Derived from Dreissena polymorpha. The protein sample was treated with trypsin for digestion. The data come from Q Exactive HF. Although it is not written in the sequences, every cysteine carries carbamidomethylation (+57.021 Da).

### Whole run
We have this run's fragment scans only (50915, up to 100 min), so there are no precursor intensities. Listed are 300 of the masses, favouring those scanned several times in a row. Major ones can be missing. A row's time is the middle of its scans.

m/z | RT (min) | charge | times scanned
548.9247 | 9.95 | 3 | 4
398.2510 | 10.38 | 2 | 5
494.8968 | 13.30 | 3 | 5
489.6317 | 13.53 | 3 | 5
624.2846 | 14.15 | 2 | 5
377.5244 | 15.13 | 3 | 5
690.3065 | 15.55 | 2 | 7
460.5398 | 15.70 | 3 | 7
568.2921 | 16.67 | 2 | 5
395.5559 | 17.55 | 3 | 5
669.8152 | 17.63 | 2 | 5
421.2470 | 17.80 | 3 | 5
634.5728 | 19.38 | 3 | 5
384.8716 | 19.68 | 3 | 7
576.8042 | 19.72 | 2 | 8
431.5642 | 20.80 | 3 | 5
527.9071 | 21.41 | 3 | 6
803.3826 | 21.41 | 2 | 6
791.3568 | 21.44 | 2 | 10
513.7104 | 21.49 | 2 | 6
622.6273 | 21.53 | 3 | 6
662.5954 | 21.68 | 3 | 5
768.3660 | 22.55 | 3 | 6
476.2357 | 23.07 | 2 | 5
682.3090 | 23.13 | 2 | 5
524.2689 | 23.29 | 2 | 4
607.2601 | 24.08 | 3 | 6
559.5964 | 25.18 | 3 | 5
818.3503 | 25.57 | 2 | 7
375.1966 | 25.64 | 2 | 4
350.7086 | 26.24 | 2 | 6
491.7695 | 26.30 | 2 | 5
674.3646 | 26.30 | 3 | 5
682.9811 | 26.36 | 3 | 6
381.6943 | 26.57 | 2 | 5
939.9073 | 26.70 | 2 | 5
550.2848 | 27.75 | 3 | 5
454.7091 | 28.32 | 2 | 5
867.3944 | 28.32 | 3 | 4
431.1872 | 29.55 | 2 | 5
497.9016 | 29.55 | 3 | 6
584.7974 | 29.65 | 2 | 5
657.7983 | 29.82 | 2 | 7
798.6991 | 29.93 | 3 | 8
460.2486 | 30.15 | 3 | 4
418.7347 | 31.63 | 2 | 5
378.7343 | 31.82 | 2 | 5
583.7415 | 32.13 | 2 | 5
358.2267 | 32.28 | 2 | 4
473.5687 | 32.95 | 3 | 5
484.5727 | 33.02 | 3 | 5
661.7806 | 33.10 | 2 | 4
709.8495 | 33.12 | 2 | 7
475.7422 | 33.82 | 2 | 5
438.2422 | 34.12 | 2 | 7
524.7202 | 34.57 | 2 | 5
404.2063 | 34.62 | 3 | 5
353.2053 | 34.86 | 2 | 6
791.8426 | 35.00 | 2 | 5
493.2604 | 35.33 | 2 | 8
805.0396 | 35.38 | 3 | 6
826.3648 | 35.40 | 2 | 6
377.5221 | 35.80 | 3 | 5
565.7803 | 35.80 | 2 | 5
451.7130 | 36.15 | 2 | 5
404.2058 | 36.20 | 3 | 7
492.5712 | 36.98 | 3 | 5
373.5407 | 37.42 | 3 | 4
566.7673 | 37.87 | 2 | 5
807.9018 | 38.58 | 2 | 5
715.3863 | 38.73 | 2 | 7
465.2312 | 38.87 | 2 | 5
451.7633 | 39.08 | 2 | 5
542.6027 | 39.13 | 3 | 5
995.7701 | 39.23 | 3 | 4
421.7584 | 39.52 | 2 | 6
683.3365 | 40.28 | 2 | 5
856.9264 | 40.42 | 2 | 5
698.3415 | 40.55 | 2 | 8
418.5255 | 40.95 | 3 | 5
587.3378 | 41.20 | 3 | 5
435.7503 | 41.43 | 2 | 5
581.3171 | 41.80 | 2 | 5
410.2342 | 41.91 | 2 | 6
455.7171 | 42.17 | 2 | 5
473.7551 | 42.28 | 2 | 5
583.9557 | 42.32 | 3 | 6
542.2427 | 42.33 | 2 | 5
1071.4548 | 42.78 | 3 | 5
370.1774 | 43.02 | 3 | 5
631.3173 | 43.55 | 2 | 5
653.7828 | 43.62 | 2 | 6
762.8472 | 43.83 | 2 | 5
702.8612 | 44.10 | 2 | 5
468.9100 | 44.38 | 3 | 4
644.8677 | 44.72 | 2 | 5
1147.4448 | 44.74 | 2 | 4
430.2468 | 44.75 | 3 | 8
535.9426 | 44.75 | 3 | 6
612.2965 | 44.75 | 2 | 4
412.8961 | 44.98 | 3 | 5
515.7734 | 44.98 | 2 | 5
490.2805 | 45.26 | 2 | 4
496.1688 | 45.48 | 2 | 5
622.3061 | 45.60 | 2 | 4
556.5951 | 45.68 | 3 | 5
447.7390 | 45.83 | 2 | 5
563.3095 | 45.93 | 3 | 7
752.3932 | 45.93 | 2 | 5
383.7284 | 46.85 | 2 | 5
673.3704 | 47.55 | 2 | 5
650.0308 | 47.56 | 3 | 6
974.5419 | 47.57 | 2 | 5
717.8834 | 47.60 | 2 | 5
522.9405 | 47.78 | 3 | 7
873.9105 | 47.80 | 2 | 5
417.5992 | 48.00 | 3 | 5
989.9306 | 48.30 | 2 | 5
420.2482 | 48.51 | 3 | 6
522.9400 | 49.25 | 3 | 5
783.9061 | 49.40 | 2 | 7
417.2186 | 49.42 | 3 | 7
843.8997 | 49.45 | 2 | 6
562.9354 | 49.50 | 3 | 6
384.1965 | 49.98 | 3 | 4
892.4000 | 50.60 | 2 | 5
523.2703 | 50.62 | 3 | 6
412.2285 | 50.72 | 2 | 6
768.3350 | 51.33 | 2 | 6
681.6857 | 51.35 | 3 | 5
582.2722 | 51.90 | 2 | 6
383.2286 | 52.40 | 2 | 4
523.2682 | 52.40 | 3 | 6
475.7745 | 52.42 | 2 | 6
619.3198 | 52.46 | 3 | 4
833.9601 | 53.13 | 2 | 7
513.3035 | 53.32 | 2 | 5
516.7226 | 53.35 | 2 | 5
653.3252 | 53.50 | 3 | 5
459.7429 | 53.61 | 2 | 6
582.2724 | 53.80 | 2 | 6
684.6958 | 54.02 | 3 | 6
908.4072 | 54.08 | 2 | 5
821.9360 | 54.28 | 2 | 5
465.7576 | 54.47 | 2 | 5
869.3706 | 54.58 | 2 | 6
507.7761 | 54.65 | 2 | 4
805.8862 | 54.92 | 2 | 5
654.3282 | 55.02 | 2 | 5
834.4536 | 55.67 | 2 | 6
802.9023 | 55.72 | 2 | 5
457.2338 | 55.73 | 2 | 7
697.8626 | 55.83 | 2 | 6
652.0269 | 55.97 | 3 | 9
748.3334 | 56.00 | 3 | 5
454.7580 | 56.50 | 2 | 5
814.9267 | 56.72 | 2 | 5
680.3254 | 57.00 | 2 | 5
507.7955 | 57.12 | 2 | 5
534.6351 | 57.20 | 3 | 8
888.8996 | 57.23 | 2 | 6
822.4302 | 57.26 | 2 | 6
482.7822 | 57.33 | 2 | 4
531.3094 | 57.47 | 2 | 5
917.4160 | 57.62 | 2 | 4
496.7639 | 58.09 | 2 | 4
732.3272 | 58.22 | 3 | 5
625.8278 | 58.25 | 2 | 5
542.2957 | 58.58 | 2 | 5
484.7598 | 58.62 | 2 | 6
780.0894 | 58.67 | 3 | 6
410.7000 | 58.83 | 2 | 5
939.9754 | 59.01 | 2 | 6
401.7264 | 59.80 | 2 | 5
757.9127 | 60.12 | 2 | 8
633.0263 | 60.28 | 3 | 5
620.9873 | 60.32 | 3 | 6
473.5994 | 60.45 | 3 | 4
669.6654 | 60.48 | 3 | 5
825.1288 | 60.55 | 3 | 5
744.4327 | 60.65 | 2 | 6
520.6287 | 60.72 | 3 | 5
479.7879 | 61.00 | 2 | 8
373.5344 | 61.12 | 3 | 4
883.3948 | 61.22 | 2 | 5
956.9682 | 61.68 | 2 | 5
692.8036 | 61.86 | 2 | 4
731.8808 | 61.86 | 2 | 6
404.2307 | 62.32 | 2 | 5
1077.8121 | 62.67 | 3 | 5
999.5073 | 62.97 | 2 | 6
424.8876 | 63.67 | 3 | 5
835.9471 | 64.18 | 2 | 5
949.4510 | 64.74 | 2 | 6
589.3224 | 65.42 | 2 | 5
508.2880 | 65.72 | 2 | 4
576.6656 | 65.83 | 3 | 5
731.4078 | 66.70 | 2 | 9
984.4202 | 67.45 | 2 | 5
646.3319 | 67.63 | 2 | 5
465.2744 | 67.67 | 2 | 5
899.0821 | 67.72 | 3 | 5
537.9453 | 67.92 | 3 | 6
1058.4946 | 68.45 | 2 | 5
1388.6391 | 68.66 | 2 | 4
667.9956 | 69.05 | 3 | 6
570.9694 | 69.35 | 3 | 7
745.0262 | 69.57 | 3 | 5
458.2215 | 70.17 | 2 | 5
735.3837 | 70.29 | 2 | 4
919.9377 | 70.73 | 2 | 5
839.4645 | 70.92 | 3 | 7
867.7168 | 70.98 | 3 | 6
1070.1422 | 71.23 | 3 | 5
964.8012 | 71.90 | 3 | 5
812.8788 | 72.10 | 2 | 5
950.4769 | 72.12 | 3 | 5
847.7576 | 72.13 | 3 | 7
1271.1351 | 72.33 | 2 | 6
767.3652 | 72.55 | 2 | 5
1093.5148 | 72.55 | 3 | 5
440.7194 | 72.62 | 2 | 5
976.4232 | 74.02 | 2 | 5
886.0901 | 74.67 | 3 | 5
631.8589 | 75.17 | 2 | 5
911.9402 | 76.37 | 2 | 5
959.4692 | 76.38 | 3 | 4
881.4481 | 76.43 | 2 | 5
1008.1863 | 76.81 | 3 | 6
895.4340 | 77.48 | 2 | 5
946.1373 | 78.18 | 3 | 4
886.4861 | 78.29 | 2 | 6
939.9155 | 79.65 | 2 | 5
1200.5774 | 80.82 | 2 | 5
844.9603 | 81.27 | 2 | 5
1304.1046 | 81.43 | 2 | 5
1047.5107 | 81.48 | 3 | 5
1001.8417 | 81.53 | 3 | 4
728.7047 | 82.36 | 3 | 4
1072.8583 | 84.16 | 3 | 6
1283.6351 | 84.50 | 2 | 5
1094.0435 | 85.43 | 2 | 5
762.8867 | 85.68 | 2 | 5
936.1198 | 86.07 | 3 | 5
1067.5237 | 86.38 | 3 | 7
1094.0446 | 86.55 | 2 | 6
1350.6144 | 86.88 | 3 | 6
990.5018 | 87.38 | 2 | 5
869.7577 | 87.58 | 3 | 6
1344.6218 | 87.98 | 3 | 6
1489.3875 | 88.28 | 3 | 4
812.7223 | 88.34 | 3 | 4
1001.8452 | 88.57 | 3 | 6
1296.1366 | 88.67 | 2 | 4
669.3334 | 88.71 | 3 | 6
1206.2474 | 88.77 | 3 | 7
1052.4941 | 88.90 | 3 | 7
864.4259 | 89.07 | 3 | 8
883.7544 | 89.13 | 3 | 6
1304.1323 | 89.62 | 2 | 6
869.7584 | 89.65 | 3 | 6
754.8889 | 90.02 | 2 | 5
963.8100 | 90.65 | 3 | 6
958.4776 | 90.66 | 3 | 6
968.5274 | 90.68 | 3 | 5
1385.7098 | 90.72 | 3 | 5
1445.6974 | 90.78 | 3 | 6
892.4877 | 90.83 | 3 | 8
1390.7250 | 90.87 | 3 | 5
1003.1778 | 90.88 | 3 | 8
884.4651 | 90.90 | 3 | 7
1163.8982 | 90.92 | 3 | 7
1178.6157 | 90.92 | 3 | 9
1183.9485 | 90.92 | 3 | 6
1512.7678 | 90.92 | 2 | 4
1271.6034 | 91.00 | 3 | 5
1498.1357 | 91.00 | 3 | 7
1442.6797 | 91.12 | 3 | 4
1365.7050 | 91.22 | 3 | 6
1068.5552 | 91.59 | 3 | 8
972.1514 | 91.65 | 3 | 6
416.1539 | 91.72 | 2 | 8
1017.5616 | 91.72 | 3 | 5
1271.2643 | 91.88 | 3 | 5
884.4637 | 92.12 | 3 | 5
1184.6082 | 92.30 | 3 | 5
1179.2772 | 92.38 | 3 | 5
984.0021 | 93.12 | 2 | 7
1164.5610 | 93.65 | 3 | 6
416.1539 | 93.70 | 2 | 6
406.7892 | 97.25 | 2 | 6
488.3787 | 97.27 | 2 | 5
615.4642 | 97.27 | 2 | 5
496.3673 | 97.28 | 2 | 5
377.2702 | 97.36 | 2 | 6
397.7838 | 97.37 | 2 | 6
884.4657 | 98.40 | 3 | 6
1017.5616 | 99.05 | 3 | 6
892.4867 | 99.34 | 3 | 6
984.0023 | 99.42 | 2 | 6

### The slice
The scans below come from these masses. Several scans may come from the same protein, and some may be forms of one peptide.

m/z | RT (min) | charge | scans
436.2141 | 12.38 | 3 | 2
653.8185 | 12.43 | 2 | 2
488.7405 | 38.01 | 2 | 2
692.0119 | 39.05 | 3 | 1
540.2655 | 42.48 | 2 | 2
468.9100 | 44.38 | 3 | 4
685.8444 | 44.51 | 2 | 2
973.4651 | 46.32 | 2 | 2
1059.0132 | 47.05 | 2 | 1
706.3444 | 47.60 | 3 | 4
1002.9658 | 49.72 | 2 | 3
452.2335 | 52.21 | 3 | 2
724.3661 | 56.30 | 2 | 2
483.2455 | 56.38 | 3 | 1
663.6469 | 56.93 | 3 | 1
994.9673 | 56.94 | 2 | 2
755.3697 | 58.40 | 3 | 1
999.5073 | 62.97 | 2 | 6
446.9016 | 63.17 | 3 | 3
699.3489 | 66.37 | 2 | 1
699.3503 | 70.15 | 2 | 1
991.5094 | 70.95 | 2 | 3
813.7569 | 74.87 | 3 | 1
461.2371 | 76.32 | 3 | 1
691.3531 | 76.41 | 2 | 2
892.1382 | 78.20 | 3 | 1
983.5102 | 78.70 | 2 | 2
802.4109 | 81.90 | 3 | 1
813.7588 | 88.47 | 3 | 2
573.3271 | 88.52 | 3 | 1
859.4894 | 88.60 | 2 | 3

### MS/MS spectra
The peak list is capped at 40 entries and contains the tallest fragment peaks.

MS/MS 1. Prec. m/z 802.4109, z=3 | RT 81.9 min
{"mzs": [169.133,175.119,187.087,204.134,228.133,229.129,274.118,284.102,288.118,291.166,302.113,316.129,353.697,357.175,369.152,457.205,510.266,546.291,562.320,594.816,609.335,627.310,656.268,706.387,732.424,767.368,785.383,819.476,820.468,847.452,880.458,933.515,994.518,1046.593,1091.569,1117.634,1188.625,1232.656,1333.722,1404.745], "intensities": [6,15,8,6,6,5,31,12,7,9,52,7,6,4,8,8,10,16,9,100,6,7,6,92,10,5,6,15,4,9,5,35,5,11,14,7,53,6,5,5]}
Rank 1: EAWESAVGK[+43.0058]ATDALNLPVTYAR, 0.90
Fragment matches: y1 175.119; y4 510.266; y5 609.335; y6 706.387; y6(2+) 353.697; y7 819.476; y8 933.515; y9 1046.593; y10 1117.634; y11 1232.656; y13 1404.745; y2-NH3 229.129; b3-H2O 369.152; b6-H2O 656.268; internal AVG 228.133; internal ESA 288.118

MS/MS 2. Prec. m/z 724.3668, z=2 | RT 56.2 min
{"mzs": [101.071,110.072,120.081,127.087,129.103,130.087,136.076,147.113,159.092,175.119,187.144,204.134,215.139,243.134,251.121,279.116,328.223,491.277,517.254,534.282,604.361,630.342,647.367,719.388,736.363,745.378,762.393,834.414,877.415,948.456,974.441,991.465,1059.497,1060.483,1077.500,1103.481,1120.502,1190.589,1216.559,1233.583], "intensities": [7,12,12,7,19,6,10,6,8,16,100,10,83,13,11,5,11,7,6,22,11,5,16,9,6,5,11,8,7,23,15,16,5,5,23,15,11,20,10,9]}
Rank 1: TLLENDDLGMK[+43.0058]R, 0.85
Fragment matches: y1 175.119; y4 534.282; y5 647.367; y6 762.393; y7 877.415; y8 991.465; y9 1120.502; y10 1233.583; b2 215.139; b3 328.223; y4-NH3 517.254; y5-NH3 630.342; y8-NH3 974.441; y9-NH3 1103.481; y10-NH3 1216.559; a2 187.144; internal LE 243.134

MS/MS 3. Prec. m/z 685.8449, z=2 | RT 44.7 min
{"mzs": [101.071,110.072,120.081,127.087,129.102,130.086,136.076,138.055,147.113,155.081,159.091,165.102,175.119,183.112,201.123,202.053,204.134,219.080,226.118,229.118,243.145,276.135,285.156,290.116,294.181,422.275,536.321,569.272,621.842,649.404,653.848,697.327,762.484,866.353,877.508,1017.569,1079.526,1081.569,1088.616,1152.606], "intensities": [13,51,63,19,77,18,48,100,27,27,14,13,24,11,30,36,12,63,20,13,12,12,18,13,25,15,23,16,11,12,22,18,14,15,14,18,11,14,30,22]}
Rank 1: AM[+15.9949]AGM[+15.9949]DLINKFK, 0.99
Fragment matches: y1 147.113; y2 294.181; y3 422.275; y4 536.321; y5 649.404; y6 762.484; y7 877.508; y9 1081.569; y10 1152.606; b2 219.080; b3 290.116; y1-H2O 129.102; y1-NH3 130.086; y9-CH4SO 1017.569; b2-CH4SO 155.081; b3-CH4SO 226.118; precursor-CH4SO(2+) 653.848; imm F 120.081

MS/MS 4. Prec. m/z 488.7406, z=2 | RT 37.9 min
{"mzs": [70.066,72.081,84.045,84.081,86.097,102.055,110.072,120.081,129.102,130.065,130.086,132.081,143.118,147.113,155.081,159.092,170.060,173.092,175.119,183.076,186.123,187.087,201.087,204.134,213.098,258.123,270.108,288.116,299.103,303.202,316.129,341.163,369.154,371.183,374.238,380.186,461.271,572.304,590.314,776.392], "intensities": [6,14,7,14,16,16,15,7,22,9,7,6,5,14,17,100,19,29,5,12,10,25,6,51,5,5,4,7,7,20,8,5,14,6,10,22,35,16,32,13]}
Rank 1: EAWESAVGK, 0.99
Fragment matches: y1 147.113; y2 204.134; y3 303.202; y4 374.238; y5 461.271; y6 590.314; y7 776.392; b2 201.087; y1-H2O 129.102; y1-NH3 130.086; y2-H2O 186.123; y6-H2O 572.304; y7-NH3(2+) 380.186; b2-H2O 183.076; b3-H2O 369.154; a1 102.055; a2 173.092; internal AW 258.123; internal ESA-H2O 270.108; internal ESA 288.116; internal WE 316.129; imm V 72.081; imm E-H2O 84.045; imm K-NH3 84.081; imm W 159.092

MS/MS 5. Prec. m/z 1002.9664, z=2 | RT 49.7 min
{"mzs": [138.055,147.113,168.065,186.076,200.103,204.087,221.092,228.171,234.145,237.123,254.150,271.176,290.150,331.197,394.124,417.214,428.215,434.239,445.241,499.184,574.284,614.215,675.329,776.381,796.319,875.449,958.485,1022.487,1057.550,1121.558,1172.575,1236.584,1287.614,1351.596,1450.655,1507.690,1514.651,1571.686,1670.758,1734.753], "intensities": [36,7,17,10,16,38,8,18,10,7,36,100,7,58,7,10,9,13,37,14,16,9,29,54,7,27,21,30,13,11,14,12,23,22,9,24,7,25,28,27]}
Rank 1: VK[+43.0058]YGYDDVM[+15.9949]VTTENPSK, 0.90
Fragment matches: y1 147.113; y2 234.145; y3 331.197; y4 445.241; y5 574.284; y6 675.329; y7 776.381; y8 875.449; y9 1022.487; y10 1121.558; y11 1236.584; y12 1351.596; y13 1514.651; y14 1571.686; y15 1734.753; b2 271.176; b3 434.239; y4-NH3 428.215; y9-CH4SO 958.485; y10-CH4SO 1057.550; y11-CH4SO 1172.575; y12-CH4SO 1287.614; y14-CH4SO 1507.690; y15-CH4SO 1670.758; b2-NH3 254.150; b3-NH3 417.214; internal YG 221.092; internal YDD 394.124; internal YGYD 499.184

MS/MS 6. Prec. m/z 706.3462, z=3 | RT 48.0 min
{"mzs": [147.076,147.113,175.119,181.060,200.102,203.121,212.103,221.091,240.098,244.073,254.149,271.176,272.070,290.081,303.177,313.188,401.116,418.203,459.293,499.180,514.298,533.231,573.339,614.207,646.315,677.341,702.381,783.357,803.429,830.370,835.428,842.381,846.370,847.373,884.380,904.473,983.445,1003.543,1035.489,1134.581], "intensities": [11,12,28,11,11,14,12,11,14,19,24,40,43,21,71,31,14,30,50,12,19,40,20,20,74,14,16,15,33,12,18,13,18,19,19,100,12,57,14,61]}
Rank 1: VK[+43.0058]YGYDDVMVTTENPSKK, 0.45 / [+43.0058]-VKYGYDDVMVTTENPSKK, 0.40
Fragment matches for the leading candidate: y1 147.113; y4 459.293; y5 573.339; y6 702.381; y7 803.429; y8 904.473; y9 1003.543; y10 1134.581; b2 271.176; b7 884.380; b8 983.445; b2-NH3 254.149; internal NP 212.103; internal YG 221.091; internal PSK 313.188; internal YGYD 499.180

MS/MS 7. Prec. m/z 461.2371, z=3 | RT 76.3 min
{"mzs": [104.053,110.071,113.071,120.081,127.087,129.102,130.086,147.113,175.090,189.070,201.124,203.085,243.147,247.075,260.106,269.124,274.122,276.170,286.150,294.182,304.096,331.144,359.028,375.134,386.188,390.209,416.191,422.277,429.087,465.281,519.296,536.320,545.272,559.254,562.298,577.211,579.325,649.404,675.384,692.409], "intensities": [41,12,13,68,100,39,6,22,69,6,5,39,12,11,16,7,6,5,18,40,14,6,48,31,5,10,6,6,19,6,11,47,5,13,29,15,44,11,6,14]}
Rank 1: AMAGMDLINK[+43.0058]FK, 0.90
Fragment matches: y1 147.113; y2 294.182; y3 465.281; y4 579.325; y5 692.409; b2 203.085; b3 274.122; b4 331.144; b6 577.211; y1-H2O 129.102; y1-NH3 130.086; y2-H2O 276.170; y4-NH3 562.298; y5-NH3 675.384; a2 175.090; internal GM 189.070; internal MD 247.075; internal MAG 260.106; internal NK[+43.0058] 286.150; internal GMD 304.096; internal AGMD 375.134; imm M 104.053; imm F 120.081

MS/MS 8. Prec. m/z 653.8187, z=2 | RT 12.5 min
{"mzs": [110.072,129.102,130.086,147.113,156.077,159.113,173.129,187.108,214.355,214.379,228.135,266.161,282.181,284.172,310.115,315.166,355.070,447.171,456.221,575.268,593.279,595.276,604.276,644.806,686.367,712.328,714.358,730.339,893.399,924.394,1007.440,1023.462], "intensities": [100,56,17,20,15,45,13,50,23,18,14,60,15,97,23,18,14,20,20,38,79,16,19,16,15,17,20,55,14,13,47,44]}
Rank 1: VSLNYHHGDHK, 0.99
Fragment matches: y1 147.113; y2 284.172; y4 456.221; y5 593.279; y6 730.339; y7 893.399; y8 1007.440; y10(2+) 604.276; b2 187.108; b6 714.358; b9 1023.462; y1-H2O 129.102; y1-NH3 130.086; y2-H2O 266.161; y5-H2O 575.268; y6-H2O 712.328; y10-H2O(2+) 595.276; b3-H2O 282.181; a2 159.113; precursor-H2O(2+) 644.806; internal LN 228.135; internal HGD 310.115; internal SLN 315.166; internal HHGD 447.171; imm H 110.072

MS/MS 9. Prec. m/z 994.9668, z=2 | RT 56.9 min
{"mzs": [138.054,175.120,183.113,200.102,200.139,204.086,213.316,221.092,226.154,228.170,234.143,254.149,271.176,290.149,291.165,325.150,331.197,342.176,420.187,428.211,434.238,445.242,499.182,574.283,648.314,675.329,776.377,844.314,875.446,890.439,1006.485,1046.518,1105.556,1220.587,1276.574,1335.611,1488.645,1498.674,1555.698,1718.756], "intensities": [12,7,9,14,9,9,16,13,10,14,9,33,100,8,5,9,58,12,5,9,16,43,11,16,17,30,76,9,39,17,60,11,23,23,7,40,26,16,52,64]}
Against scan 5, the neutral mass is about 16.00 Da lighter. The peaks in common include scan 5's b3, y2, y3, y4, y5, y6, y7 and y8. Moved by the same mass: that scan's y9 to 1006.485, y10 to 1105.556, y11 to 1220.587, y12 to 1335.611, y13 to 1498.674.
Rank 1: VK[+43.0058]YGYDDVMVTTENPSK, 0.90
Fragment matches: y2 234.143; y3 331.197; y4 445.242; y5 574.283; y6 675.329; y7 776.377; y8 875.446; y9 1006.485; y10 1105.556; y11 1220.587; y12 1335.611; y13 1498.674; y14 1555.698; y15 1718.756; b2 271.176; b3 434.238; y4-NH3 428.211; b2-NH3 254.149; internal YG 221.092; internal YGYD 499.182

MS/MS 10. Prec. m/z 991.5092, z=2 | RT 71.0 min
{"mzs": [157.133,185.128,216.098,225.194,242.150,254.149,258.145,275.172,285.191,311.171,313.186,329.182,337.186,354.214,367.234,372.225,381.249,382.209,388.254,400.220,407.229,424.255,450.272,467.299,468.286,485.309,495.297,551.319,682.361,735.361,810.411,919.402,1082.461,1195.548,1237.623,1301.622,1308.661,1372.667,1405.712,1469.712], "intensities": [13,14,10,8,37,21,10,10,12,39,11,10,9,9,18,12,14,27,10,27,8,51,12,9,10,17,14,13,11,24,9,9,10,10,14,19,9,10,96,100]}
Rank 1: ALGASLPAGSSLM[+15.9949]QMYLQK, 0.99
Fragment matches: y2 275.172; y3 388.254; y4 551.319; y5 682.361; y6 810.411; y11 1301.622; y12 1372.667; y13 1469.712; y13(2+) 735.361; b2 185.128; b3 242.150; b4 313.186; b5 400.220; y2-NH3 258.145; y11-CH4SO 1237.623; y12-CH4SO 1308.661; y13-CH4SO 1405.712; b5-H2O 382.209; b6-H2O 495.297; a2 157.133; a4 285.191; a5 372.225; internal GAS 216.098; internal LGAS 329.182

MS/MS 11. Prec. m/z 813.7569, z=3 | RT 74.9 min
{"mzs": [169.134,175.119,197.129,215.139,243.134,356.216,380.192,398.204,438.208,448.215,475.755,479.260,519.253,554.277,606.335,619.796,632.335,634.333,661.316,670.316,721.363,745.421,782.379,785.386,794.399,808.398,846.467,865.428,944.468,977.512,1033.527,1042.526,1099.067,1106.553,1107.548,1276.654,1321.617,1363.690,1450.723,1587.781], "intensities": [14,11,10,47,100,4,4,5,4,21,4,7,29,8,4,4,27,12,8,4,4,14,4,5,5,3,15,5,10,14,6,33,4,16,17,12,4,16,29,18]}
Rank 1: LEIPVGGSVHSSGIEMTLLAGSER, 0.99
Fragment matches: y1 175.119; y4 448.215; y5 519.253; y6 632.335; y7 745.421; y8 846.467; y9 977.512; y10 1106.553; y12 1276.654; y13 1363.690; y14 1450.723; y15 1587.781; y15(2+) 794.399; y19(2+) 944.468; y21(2+) 1042.526; y22(2+) 1099.067; b2 243.134; b3 356.216; y15-H2O(2+) 785.386; y21-H2O(2+) 1033.527; a2 215.139; internal PV-CO 169.134; internal PV 197.129; internal PVGGS 398.204; y10 13C 1107.548

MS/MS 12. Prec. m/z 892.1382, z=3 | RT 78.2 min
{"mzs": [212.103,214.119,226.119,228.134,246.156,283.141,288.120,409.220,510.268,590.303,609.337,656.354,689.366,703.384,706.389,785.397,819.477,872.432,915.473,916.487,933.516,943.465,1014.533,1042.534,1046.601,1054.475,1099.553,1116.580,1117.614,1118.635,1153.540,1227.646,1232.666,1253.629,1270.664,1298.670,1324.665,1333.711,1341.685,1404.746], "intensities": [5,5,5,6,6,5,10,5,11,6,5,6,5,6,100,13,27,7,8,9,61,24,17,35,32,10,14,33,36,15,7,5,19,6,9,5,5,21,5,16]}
Against scan 1, the neutral mass is about 269.18 Da heavier. The peaks in common include scan 1's y4, y5, y6, y7, y8, y9, y11 and y13.
Rank 1: IREAWESAVGK[+43.0058]ATDALNLPVTYAR, 0.90
Fragment matches: y2 246.156; y3 409.220; y4 510.268; y5 609.337; y6 706.389; y7 819.477; y8 933.516; y9 1046.601; y11 1232.666; y12 1333.711; y13 1404.746; b5 656.354; b6 785.397; b7 872.432; b8 943.465; b9 1042.534; b10 1099.553; b11 1270.664; b12 1341.685; y6-NH3 689.366; y8-NH3 916.487; b11-NH3 1253.629; b12-NH3 1324.665; a8 915.473; a9 1014.533; internal LN 228.134; internal ESA 288.120

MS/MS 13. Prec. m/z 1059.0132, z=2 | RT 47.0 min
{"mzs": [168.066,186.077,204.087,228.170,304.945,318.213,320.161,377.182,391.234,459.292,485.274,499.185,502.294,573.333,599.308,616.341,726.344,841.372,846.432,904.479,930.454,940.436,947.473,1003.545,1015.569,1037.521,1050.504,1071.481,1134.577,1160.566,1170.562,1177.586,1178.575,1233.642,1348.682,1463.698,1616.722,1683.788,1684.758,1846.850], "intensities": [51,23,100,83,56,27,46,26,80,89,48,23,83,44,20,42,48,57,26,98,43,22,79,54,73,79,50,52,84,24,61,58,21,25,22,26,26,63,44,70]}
Rank 1: VKYGYDDVMVTTENPSK[+43.0058]K, 0.80 / VKYGYDDVMVTTENPSKK[+43.0058], 0.05
Fragment matches for the leading candidate: y2 318.213; y4 502.294; y5 616.341; y7 846.432; y8 947.473; y10 1177.586; b2 228.170; b3 391.234; b6 726.344; b7 841.372; b8 940.436; b9 1071.481; y4-NH3 485.274; y5-NH3 599.308; y8-NH3 930.454; y10-NH3 1160.566; precursor-NH3(2+) 1050.504; internal YGYD 499.185

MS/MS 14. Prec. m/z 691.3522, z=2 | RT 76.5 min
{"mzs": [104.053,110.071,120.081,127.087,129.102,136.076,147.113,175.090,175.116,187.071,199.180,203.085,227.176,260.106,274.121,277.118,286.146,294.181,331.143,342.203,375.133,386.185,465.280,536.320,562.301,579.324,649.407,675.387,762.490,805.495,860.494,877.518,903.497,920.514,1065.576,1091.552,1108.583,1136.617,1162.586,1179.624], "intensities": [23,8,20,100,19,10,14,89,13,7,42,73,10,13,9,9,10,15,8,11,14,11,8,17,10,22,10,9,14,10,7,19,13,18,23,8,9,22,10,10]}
Same neutral mass as scan 7, at another charge and at about the same time. Shared peaks include that scan's b2, b3, b4, y1, y2, y3 and y4.
Rank 1: AMAGMDLINK[+43.0058]FK, 0.90
Fragment matches: y1 147.113; y2 294.181; y3 465.280; y4 579.324; y6 805.495; y7 920.514; y9 1108.583; y10 1179.624; b2 203.085; b3 274.121; b4 331.143; y1-H2O 129.102; y4-NH3 562.301; y5-NH3 675.387; y7-NH3 903.497; y9-NH3 1091.552; y10-NH3 1162.586; a2 175.090; internal LI-CO 199.180; internal LI 227.176; internal MAG 260.106; internal DLI 342.203; internal AGMD 375.133; imm M 104.053; imm F 120.081

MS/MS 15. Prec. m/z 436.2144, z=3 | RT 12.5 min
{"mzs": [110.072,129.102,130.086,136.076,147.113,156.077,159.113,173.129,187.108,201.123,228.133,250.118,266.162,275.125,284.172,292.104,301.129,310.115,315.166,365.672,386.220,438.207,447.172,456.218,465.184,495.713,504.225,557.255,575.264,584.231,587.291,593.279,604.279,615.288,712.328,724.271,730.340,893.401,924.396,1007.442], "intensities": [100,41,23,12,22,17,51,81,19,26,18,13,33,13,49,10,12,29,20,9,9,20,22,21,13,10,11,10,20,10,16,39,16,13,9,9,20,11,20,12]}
The same neutral mass as scan 8, at another charge and at about the same time. Shared peaks include that scan's y1, y2, y4, y5, y6, y7, y8 and y10(2+).
Rank 1: VSLNYHHGDHK, 0.99
Fragment matches: y1 147.113; y2 284.172; y4 456.218; y5 593.279; y6 730.340; y6(2+) 365.672; y7 893.401; y8 1007.442; y8(2+) 504.225; y10(2+) 604.279; b2 187.108; y1-H2O 129.102; y1-NH3 130.086; y2-H2O 266.162; y4-H2O 438.207; y5-H2O 575.264; y6-H2O 712.328; y8-NH3(2+) 495.713; a2 159.113; internal SL-CO 173.129; internal SL 201.123; internal LN 228.133; internal HH 275.125; internal YH 301.129; internal HGD 310.115; internal SLN 315.166; internal HHGD 447.172; imm H 110.072; imm Y 136.076

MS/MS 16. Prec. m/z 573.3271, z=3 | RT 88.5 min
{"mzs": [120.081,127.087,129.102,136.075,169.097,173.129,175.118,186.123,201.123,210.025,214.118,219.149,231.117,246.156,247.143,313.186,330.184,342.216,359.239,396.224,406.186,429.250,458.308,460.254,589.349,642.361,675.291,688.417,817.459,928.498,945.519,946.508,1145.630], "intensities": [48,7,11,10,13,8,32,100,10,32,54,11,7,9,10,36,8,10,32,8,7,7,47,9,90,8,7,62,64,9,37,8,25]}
Rank 1: NVVFISIQEVMVLAR, 0.99
Fragment matches: y1 175.118; y2 246.156; y3 359.239; y4 458.308; y5 589.349; y6 688.417; y7 817.459; y8 945.519; y10 1145.630; b2 214.118; b3 313.186; b4 460.254; y3-NH3 342.216; y8-NH3 928.498; b6-H2O 642.361; a2 186.123; internal IS-CO 173.129; internal IS 201.123; internal VF-CO 219.149; internal VM 231.117; internal VF 247.143; internal VMV 330.184; imm F 120.081

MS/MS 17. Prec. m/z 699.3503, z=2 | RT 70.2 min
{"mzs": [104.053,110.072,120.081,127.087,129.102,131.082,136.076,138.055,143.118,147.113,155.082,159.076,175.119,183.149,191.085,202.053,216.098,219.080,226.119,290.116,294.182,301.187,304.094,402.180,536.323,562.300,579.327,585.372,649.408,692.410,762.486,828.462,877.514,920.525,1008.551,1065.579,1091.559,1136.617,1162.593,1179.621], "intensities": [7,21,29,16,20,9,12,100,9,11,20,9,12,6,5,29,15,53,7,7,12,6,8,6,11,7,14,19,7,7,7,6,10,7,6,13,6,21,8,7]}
Rank 1: no peptide assigned

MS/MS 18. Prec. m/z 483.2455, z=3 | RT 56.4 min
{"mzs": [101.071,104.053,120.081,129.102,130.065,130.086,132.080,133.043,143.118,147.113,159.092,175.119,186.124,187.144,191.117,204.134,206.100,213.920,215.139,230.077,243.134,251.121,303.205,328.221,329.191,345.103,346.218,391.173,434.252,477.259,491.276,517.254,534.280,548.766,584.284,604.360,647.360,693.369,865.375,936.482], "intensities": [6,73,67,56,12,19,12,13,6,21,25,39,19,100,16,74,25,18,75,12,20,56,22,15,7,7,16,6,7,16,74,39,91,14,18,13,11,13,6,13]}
The same neutral mass as scan 2, in a different charge state and at about the same time. Recurring here: that scan's b2, b3, y1, y4 and y5.
Rank 1: TLLENDDLGMK[+43.0058]R, 0.90
Fragment matches: y1 175.119; y2 346.218; y3 477.259; y4 534.280; y5 647.360; b2 215.139; b3 328.221; y2-NH3 329.191; y4-NH3 517.254; a2 187.144; internal ND 230.077; internal LE 243.134; internal NDD 345.103; imm M 104.053

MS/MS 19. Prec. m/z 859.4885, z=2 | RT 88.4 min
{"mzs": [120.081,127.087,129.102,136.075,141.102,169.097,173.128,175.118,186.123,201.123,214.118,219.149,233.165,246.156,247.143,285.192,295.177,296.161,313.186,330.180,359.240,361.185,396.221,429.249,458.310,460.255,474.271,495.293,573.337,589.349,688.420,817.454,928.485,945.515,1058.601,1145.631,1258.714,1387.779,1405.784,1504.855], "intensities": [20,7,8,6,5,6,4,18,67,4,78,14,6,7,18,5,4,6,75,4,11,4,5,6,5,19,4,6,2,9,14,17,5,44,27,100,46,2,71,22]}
Same neutral mass as scan 16, at another charge and at about the same time. Recurring here: scan 16's y2, y3, y4, y5, y6, y7, y8 and y10.
Rank 1: NVVFISIQEVMVLAR, 0.99
Fragment matches: y1 175.118; y2 246.156; y3 359.240; y4 458.310; y5 589.349; y6 688.420; y7 817.454; y8 945.515; y9 1058.601; y10 1145.631; y11 1258.714; y12 1405.784; y13 1504.855; b2 214.118; b3 313.186; b4 460.255; b5 573.337; y8-NH3 928.485; y12-H2O 1387.779; b3-H2O 295.177; b3-NH3 296.161; a2 186.123; a3 285.192; internal IS-CO 173.128; internal IS 201.123; internal VF-CO 219.149; internal VF 247.143; imm F 120.081

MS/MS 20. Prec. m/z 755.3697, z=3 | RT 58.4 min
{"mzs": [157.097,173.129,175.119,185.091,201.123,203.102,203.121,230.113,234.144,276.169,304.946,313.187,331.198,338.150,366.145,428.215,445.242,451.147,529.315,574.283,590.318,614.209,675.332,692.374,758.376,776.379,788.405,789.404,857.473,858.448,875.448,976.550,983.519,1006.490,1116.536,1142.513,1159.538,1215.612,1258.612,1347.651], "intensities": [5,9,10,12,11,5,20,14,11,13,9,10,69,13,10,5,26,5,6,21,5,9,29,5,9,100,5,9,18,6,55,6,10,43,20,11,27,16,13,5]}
Against scan 9, the neutral mass is about 275.17 Da heavier. The peaks in common include that scan's y2, y3, y4, y5, y6, y7, y8 and y9.
Rank 1: FKVK[+43.0058]YGYDDVMVTTENPSK, 0.85
Fragment matches: y2 234.144; y3 331.198; y4 445.242; y5 574.283; y6 675.332; y7 776.379; y8 875.448; y9 1006.490; b2 276.169; b9 1159.538; b10 1258.612; y3-H2O 313.187; y3-H2O(2+) 157.097; y4-NH3 428.215; y7-H2O 758.376; b4-NH3 529.315; b5-NH3 692.374; b9-NH3 1142.513; internal VT-CO 173.129; internal PS 185.091; internal VT 201.123; internal TT 203.102; internal GYDD 451.147

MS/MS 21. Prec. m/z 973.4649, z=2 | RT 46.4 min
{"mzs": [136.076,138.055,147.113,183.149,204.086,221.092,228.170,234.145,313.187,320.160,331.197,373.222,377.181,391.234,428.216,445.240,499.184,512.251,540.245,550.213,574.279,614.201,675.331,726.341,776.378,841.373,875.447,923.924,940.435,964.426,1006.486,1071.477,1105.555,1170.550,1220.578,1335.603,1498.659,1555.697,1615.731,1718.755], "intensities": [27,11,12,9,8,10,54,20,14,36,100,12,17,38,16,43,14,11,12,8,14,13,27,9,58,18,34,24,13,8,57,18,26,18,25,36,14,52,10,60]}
Relative to scan 9, the neutral mass is about 43.00 Da lighter. Recurring here: scan 9's y8, y9, y10, y11, y12, y13, y14 and y15. Shifted by that mass: that scan's b2 to 228.170, b3 to 391.234.
Rank 1: VKYGYDDVMVTTENPSK, 0.99
Fragment matches: y1 147.113; y2 234.145; y3 331.197; y4 445.240; y5 574.279; y6 675.331; y7 776.378; y8 875.447; y9 1006.486; y10 1105.555; y11 1220.578; y12 1335.603; y13 1498.659; y14 1555.697; y15 1718.755; y16(2+) 923.924; b2 228.170; b3 391.234; b6 726.341; b7 841.373; b8 940.435; b9 1071.477; b10 1170.550; b14 1615.731; y3-H2O 313.187; y4-NH3 428.216; b3-H2O 373.222; internal YG 221.092; internal YGYD 499.184; internal KYGY 512.251; imm Y 136.076

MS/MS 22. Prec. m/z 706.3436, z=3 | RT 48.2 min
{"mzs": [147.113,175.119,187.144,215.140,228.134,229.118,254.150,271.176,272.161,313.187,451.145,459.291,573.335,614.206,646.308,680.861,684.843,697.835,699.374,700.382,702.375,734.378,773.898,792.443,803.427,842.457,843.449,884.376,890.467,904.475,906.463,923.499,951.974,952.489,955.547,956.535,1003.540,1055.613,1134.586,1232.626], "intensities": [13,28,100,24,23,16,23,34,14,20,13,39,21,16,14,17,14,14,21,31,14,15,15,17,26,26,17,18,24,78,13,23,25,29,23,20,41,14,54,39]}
Compared with scan 9, the neutral mass is about 128.09 Da heavier. Recurring here: that scan's b2. Shifted by that mass: scan 9's y3 to 459.291 (y4 here), y4 to 573.335 (y5 here), y5 to 702.375 (y6 here), y6 to 803.427 (y7 here), y7 to 904.475 (y8 here).
Rank 1: VK[+43.0058]YGYDDVMVTTENPSKK, 0.65 / [+43.0058]-VKYGYDDVMVTTENPSKK, 0.25
Fragment matches for the leading candidate: y1 147.113; y4 459.291; y5 573.335; y6 702.375; y7 803.427; y8 904.475; y9 1003.540; y10 1134.586; b2 271.176; b7 884.376; b2-NH3 254.150; internal PSK 313.187; internal GYDD 451.145

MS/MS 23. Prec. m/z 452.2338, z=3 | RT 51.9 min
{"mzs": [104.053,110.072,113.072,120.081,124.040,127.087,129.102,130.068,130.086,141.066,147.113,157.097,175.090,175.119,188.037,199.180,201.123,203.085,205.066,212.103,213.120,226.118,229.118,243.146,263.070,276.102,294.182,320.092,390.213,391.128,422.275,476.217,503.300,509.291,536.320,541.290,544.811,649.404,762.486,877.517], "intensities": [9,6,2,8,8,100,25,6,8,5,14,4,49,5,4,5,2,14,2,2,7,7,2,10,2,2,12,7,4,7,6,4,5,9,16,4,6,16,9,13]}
Compared with scan 3, this peptide measures about 16.00 Da lighter. Shared peaks include that scan's y1, y2, y3, y4, y5, y6 and y7. Moved by the same mass: scan 3's b2 to 203.085.
Rank 1: AMAGM[+15.9949]DLINKFK, 0.99
Fragment matches: y1 147.113; y2 294.182; y3 422.275; y4 536.320; y5 649.404; y6 762.486; y7 877.517; y9(2+) 541.290; b2 203.085; y1-H2O 129.102; y1-NH3 130.086; y9-CH4SO(2+) 509.291; a2 175.090; internal DL-CO 201.123; internal GM[+15.9949] 205.066; internal DL 229.118; internal NK 243.146; internal M[+15.9949]D 263.070; internal AGM[+15.9949] 276.102; internal GM[+15.9949]D 320.092; internal NKF 390.213; internal AGM[+15.9949]D 391.128; internal INKF 503.300; imm M 104.053; imm F 120.081

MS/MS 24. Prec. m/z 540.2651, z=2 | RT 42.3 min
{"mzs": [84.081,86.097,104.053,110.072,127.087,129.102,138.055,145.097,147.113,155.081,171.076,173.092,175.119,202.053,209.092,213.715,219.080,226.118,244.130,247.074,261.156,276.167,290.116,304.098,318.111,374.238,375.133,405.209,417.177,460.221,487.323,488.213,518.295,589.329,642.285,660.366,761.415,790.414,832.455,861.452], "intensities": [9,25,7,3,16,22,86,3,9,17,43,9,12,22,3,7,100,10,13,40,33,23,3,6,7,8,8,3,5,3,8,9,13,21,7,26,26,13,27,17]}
Compared with scan 23, the neutral mass is about 275.16 Da lighter. The peaks in common include scan 23's y1. Moved by the same mass: scan 23's y4 to 261.156 (y2 here), y5 to 374.238 (y3 here), y6 to 487.323 (y4 here).
Rank 1: AM[+15.9949]AGMDLINK, 0.99
Fragment matches: y1 147.113; y2 261.156; y3 374.238; y4 487.323; y7 790.414; y8 861.452; b2 219.080; b3 290.116; y1-H2O 129.102; y2-NH3 244.130; b2-CH4SO 155.081; b3-CH4SO 226.118; internal GMD 304.098; internal AGMD 375.133; internal GMDL 417.177; imm K-NH3 84.081; imm L/I 86.097; imm M 104.053

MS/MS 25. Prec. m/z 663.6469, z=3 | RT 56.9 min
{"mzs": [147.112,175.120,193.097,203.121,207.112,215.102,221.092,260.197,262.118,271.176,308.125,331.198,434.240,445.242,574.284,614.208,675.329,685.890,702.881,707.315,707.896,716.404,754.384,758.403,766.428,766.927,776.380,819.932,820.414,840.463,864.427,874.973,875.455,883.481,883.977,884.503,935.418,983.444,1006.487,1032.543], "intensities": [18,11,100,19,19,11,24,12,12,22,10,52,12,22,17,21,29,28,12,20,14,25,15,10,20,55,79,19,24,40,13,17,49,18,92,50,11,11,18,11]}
Same neutral mass as scan 9, at another charge and at about the same time. Recurring here: scan 9's b3, y3, y4, y5, y6, y7, y8 and y9.
Rank 1: VK[+43.0058]YGYDDVMVTTENPSK, 0.85
Fragment matches: y1 147.112; y3 331.198; y4 445.242; y5 574.284; y6 675.329; y7 776.380; y8 875.455; y9 1006.487; b2 271.176; b3 434.240; b8 983.444

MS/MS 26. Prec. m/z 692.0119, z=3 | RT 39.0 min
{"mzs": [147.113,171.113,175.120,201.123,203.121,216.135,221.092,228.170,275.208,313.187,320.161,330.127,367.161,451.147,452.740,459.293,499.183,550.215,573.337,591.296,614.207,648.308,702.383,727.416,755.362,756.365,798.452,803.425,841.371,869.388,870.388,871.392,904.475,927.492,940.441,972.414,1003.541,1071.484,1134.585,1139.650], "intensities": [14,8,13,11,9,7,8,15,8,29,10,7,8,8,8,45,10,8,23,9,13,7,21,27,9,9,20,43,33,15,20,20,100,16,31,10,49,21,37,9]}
Compared with scan 21, the neutral mass is about 128.10 Da heavier. Shared peaks include scan 21's b2, b7, b8, b9 and y1. Shifted by that mass: scan 21's y3 to 459.293 (y4 here), y4 to 573.337 (y5 here), y5 to 702.383 (y6 here), y6 to 803.425 (y7 here), y7 to 904.475 (y8 here).
Rank 1: VKYGYDDVMVTTENPSKK, 0.99
Fragment matches: y1 147.113; y2 275.208; y4 459.293; y5 573.337; y6 702.383; y7 803.425; y8 904.475; y8(2+) 452.740; y9 1003.541; y10 1134.585; b2 228.170; b7 841.371; b8 940.441; b9 1071.484; internal VT 201.123; internal SK 216.135; internal YG 221.092; internal PSK 313.187; internal DDV 330.127; internal GYDD 451.147; internal YGYD 499.183

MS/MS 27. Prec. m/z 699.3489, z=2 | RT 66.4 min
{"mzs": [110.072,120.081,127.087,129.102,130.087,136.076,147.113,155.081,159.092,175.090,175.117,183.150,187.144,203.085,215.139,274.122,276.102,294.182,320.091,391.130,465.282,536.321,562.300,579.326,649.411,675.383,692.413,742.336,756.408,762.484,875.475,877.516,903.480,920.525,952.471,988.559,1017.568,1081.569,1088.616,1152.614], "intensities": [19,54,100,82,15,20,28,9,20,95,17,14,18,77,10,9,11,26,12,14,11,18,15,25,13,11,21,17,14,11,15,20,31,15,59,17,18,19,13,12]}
Against scan 14, this peptide measures about 15.99 Da heavier. Shared peaks include that scan's b2, b3, y1, y2, y3, y4 and y7.
Rank 1: AMAGM[+15.9949]DLINK[+43.0058]FK, 0.90
Fragment matches: y1 147.113; y2 294.182; y3 465.282; y4 579.326; y5 692.413; y7 920.525; b2 203.085; b3 274.122; y1-H2O 129.102; y1-NH3 130.087; y4-NH3 562.300; y5-NH3 675.383; a2 175.090; internal AGM[+15.9949] 276.102; internal GM[+15.9949]D 320.091; internal AGM[+15.9949]D 391.130; imm F 120.081

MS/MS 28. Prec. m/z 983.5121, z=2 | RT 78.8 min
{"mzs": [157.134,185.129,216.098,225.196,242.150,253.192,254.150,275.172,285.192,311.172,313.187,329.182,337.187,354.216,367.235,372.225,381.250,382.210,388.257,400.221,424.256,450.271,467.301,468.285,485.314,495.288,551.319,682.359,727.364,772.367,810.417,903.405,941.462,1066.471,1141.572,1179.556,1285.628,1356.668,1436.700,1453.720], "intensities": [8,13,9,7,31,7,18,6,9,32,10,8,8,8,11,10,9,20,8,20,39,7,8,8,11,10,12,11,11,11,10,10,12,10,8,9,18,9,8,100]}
Relative to scan 10, this peptide measures about 15.99 Da lighter. The peaks in common include scan 10's b3, b4, b5, y2, y3, y4, y5 and y6. Shifted by that mass, divided by the ion's charge: that scan's y11 to 1285.628, y12 to 1356.668, y13 to 1453.720, y13(2+) to 727.364.
Rank 1: ALGASLPAGSSLMQMYLQK, 0.99
Fragment matches: y2 275.172; y3 388.257; y4 551.319; y5 682.359; y6 810.417; y7 941.462; y9 1141.572; y11 1285.628; y12 1356.668; y13 1453.720; y13(2+) 727.364; b2 185.129; b3 242.150; b4 313.187; b5 400.221; y13-NH3 1436.700; b5-H2O 382.210; a2 157.134; a4 285.192; a5 372.225; internal GAS 216.098; internal LGAS 329.182

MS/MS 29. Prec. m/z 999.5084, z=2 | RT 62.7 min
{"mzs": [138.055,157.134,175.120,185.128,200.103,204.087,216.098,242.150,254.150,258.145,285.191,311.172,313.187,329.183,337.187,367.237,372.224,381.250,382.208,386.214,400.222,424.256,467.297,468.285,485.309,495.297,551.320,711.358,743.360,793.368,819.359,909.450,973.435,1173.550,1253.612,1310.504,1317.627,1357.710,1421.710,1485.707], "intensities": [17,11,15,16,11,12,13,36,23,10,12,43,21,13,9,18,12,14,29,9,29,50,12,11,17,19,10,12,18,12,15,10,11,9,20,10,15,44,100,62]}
Compared with scan 10, the neutral mass is about 16.00 Da heavier. Recurring here: scan 10's b2, b3, b4, b5 and y4. Moved by the same mass, divided by the ion's charge: scan 10's y11 to 1317.627, y13 to 1485.707, y13(2+) to 743.360.
Rank 1: ALGASLPAGSSLM[+15.9949]QM[+15.9949]YLQK, 0.99
Fragment matches: y4 551.320; y7 973.435; y9 1173.550; y11 1317.627; y13 1485.707; y13(2+) 743.360; b2 185.128; b3 242.150; b4 313.187; b5 400.222; y2-NH3 258.145; y7-CH4SO 909.450; y11-CH4SO 1253.612; y13-CH4SO 1421.710; y13-CH4SO(2+) 711.358; b5-H2O 382.208; b6-H2O 495.297; a2 157.134; a4 285.191; a5 372.224; internal GAS 216.098; internal LGAS 329.183

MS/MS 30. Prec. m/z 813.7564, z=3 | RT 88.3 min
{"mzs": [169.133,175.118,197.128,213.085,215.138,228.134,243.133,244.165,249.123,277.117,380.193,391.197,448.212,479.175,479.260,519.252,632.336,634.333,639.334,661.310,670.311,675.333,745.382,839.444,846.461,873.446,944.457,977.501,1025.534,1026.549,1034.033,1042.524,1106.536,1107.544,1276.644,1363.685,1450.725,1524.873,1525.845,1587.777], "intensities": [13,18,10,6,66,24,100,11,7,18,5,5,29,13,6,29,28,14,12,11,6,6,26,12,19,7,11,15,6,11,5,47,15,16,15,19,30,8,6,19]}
Same precursor as scan 11, but 13 min later. Recurring here: that scan's y9, y10, y12, y13, y14, y15, y19(2+) and y21(2+).
Rank 1: LEIPVGGSVHSSGIEMTLLAGSER, 0.99
Fragment matches: y1 175.118; y3 391.197; y4 448.212; y5 519.252; y6 632.336; y8 846.461; y9 977.501; y10 1106.536; y12 1276.644; y13 1363.685; y14 1450.725; y15 1587.777; y19(2+) 944.457; y21(2+) 1042.524; b2 243.133; a2 215.138; internal PV-CO 169.133; internal PV 197.128; y10 13C 1107.544

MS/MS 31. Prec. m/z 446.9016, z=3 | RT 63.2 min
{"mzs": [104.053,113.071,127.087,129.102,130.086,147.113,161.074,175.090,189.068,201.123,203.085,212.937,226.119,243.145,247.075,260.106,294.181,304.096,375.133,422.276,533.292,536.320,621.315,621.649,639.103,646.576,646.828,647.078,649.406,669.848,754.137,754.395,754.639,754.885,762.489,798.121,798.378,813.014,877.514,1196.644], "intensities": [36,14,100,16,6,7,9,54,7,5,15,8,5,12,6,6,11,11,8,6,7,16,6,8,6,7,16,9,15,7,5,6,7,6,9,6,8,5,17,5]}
Relative to scan 23, this peptide measures about 16.00 Da lighter. Shared peaks include scan 23's b2, y1, y2, y3, y4, y5, y6 and y7. Moved by the same mass, divided by the ion's charge: that scan's y9(2+) to 533.292.
Rank 1: AMAGMDLINKFK, 0.99
Fragment matches: y1 147.113; y2 294.181; y3 422.276; y4 536.320; y5 649.406; y6 762.489; y7 877.514; y9(2+) 533.292; b2 203.085; y1-H2O 129.102; y1-NH3 130.086; a2 175.090; precursor(2+) 669.848; internal MAG 260.106; internal GMD 304.096; internal AGMD 375.133; imm M 104.053

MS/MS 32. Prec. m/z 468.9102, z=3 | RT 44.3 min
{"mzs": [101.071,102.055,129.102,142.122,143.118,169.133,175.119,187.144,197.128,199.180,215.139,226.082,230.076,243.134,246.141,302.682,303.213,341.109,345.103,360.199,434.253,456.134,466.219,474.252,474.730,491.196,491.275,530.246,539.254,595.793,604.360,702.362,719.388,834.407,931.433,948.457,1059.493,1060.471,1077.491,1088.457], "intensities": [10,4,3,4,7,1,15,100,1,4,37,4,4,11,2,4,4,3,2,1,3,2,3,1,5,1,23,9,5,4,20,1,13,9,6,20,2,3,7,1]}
Relative to scan 18, the neutral mass is about 43.01 Da lighter. The peaks in common include scan 18's b2 and y1. Shifted by that mass: that scan's y2 to 303.213, y3 to 434.253, y4 to 491.275, y5 to 604.360.
Rank 1: TLLENDDLGMKR, 0.99
Fragment matches: y1 175.119; y2 303.213; y3 434.253; y4 491.275; y4(2+) 246.141; y5 604.360; y5(2+) 302.682; y6 719.388; y6(2+) 360.199; y7 834.407; y8 948.457; y8(2+) 474.730; y9 1077.491; y9(2+) 539.254; y10(2+) 595.793; b2 215.139; y4-NH3 474.252; y6-NH3 702.362; y8-NH3 931.433; y8-NH3(2+) 466.219; y9-H2O 1059.493; y9-NH3 1060.471; y9-H2O(2+) 530.246; b2-H2O 197.128; a2 187.144; internal ND 230.076; internal LE 243.134; internal NDD 345.103; imm E 102.055

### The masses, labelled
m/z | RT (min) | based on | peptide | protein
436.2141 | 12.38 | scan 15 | VSLNYHHGDHK | Vitellogenin domain-containing protein (A0A9D4BFA6)
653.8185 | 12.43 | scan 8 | VSLNYHHGDHK | Vitellogenin domain-containing protein (A0A9D4BFA6)
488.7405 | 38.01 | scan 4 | EAWESAVGK | Vitellogenin domain-containing protein (A0A9D4BFA6)
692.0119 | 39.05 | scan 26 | VKYGYDDVMVTTENPSKK | Vitellogenin domain-containing protein (A0A9D4BFA6)
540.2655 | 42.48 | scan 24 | AM[+15.9949]AGMDLINK | Vitellogenin domain-containing protein (A0A9D4BFA6)
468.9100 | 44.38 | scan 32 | TLLENDDLGMKR | Vitellogenin domain-containing protein (A0A9D4BFA6)
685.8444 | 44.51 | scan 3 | AM[+15.9949]AGM[+15.9949]DLINKFK | Vitellogenin domain-containing protein (A0A9D4BFA6)
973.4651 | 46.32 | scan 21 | VKYGYDDVMVTTENPSK | Vitellogenin domain-containing protein (A0A9D4BFA6)
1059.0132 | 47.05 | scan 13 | VKYGYDDVMVTTENPSK[+43.0058]K (site uncertain) | Vitellogenin domain-containing protein (A0A9D4BFA6)
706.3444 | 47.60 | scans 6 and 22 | VK[+43.0058]YGYDDVMVTTENPSKK (site uncertain) | Vitellogenin domain-containing protein (A0A9D4BFA6)
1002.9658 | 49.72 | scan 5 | VK[+43.0058]YGYDDVM[+15.9949]VTTENPSK | Vitellogenin domain-containing protein (A0A9D4BFA6)
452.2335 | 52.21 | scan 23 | AMAGM[+15.9949]DLINKFK | Vitellogenin domain-containing protein (A0A9D4BFA6)
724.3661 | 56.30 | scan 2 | TLLENDDLGMK[+43.0058]R | Vitellogenin domain-containing protein (A0A9D4BFA6)
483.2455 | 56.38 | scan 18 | TLLENDDLGMK[+43.0058]R | Vitellogenin domain-containing protein (A0A9D4BFA6)
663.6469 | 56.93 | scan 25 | VK[+43.0058]YGYDDVMVTTENPSK | Vitellogenin domain-containing protein (A0A9D4BFA6)
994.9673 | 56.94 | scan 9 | VK[+43.0058]YGYDDVMVTTENPSK | Vitellogenin domain-containing protein (A0A9D4BFA6)
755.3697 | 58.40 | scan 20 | FKVK[+43.0058]YGYDDVMVTTENPSK | Vitellogenin domain-containing protein (A0A9D4BFA6)
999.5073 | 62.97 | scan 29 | ALGASLPAGSSLM[+15.9949]QM[+15.9949]YLQK | Vitellogenin domain-containing protein (A0A9D4BFA6)
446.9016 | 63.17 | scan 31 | AMAGMDLINKFK | Vitellogenin domain-containing protein (A0A9D4BFA6)
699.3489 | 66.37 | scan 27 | AMAGM[+15.9949]DLINK[+43.0058]FK | Vitellogenin domain-containing protein (A0A9D4BFA6)
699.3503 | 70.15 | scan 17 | unlabelled | -
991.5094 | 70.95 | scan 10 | ALGASLPAGSSLM[+15.9949]QMYLQK | Vitellogenin domain-containing protein (A0A9D4BFA6)
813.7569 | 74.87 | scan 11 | LEIPVGGSVHSSGIEMTLLAGSER | Vitellogenin domain-containing protein (A0A9D4BFA6)
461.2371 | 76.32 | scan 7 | AMAGMDLINK[+43.0058]FK | Vitellogenin domain-containing protein (A0A9D4BFA6)
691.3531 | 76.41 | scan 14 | AMAGMDLINK[+43.0058]FK | Vitellogenin domain-containing protein (A0A9D4BFA6)
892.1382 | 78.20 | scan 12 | IREAWESAVGK[+43.0058]ATDALNLPVTYAR | Vitellogenin domain-containing protein (A0A9D4BFA6)
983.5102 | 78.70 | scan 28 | ALGASLPAGSSLMQMYLQK | Vitellogenin domain-containing protein (A0A9D4BFA6)
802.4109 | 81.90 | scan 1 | EAWESAVGK[+43.0058]ATDALNLPVTYAR | Vitellogenin domain-containing protein (A0A9D4BFA6)
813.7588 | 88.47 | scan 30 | LEIPVGGSVHSSGIEMTLLAGSER | Vitellogenin domain-containing protein (A0A9D4BFA6)
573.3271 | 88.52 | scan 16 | NVVFISIQEVMVLAR | Vitellogenin domain-containing protein (A0A9D4BFA6)
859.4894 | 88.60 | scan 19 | NVVFISIQEVMVLAR | Vitellogenin domain-containing protein (A0A9D4BFA6)

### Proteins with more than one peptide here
- Scans 1, 2, 3, 4, 5, 6, 7, 8, 9, 10, 11, 12, 13, 14, 15, 16, 18, 19, 20, 21, 22, 23, 24, 25, 26, 27, 28, 29, 30, 31 and 32: 13 peptides of Vitellogenin domain-containing protein (DPMN_192633, A0A9D4BFA6). These scans cover residues 640-675, 718-728, 819-864, 932-955 and 959-978 of its 1555 residues.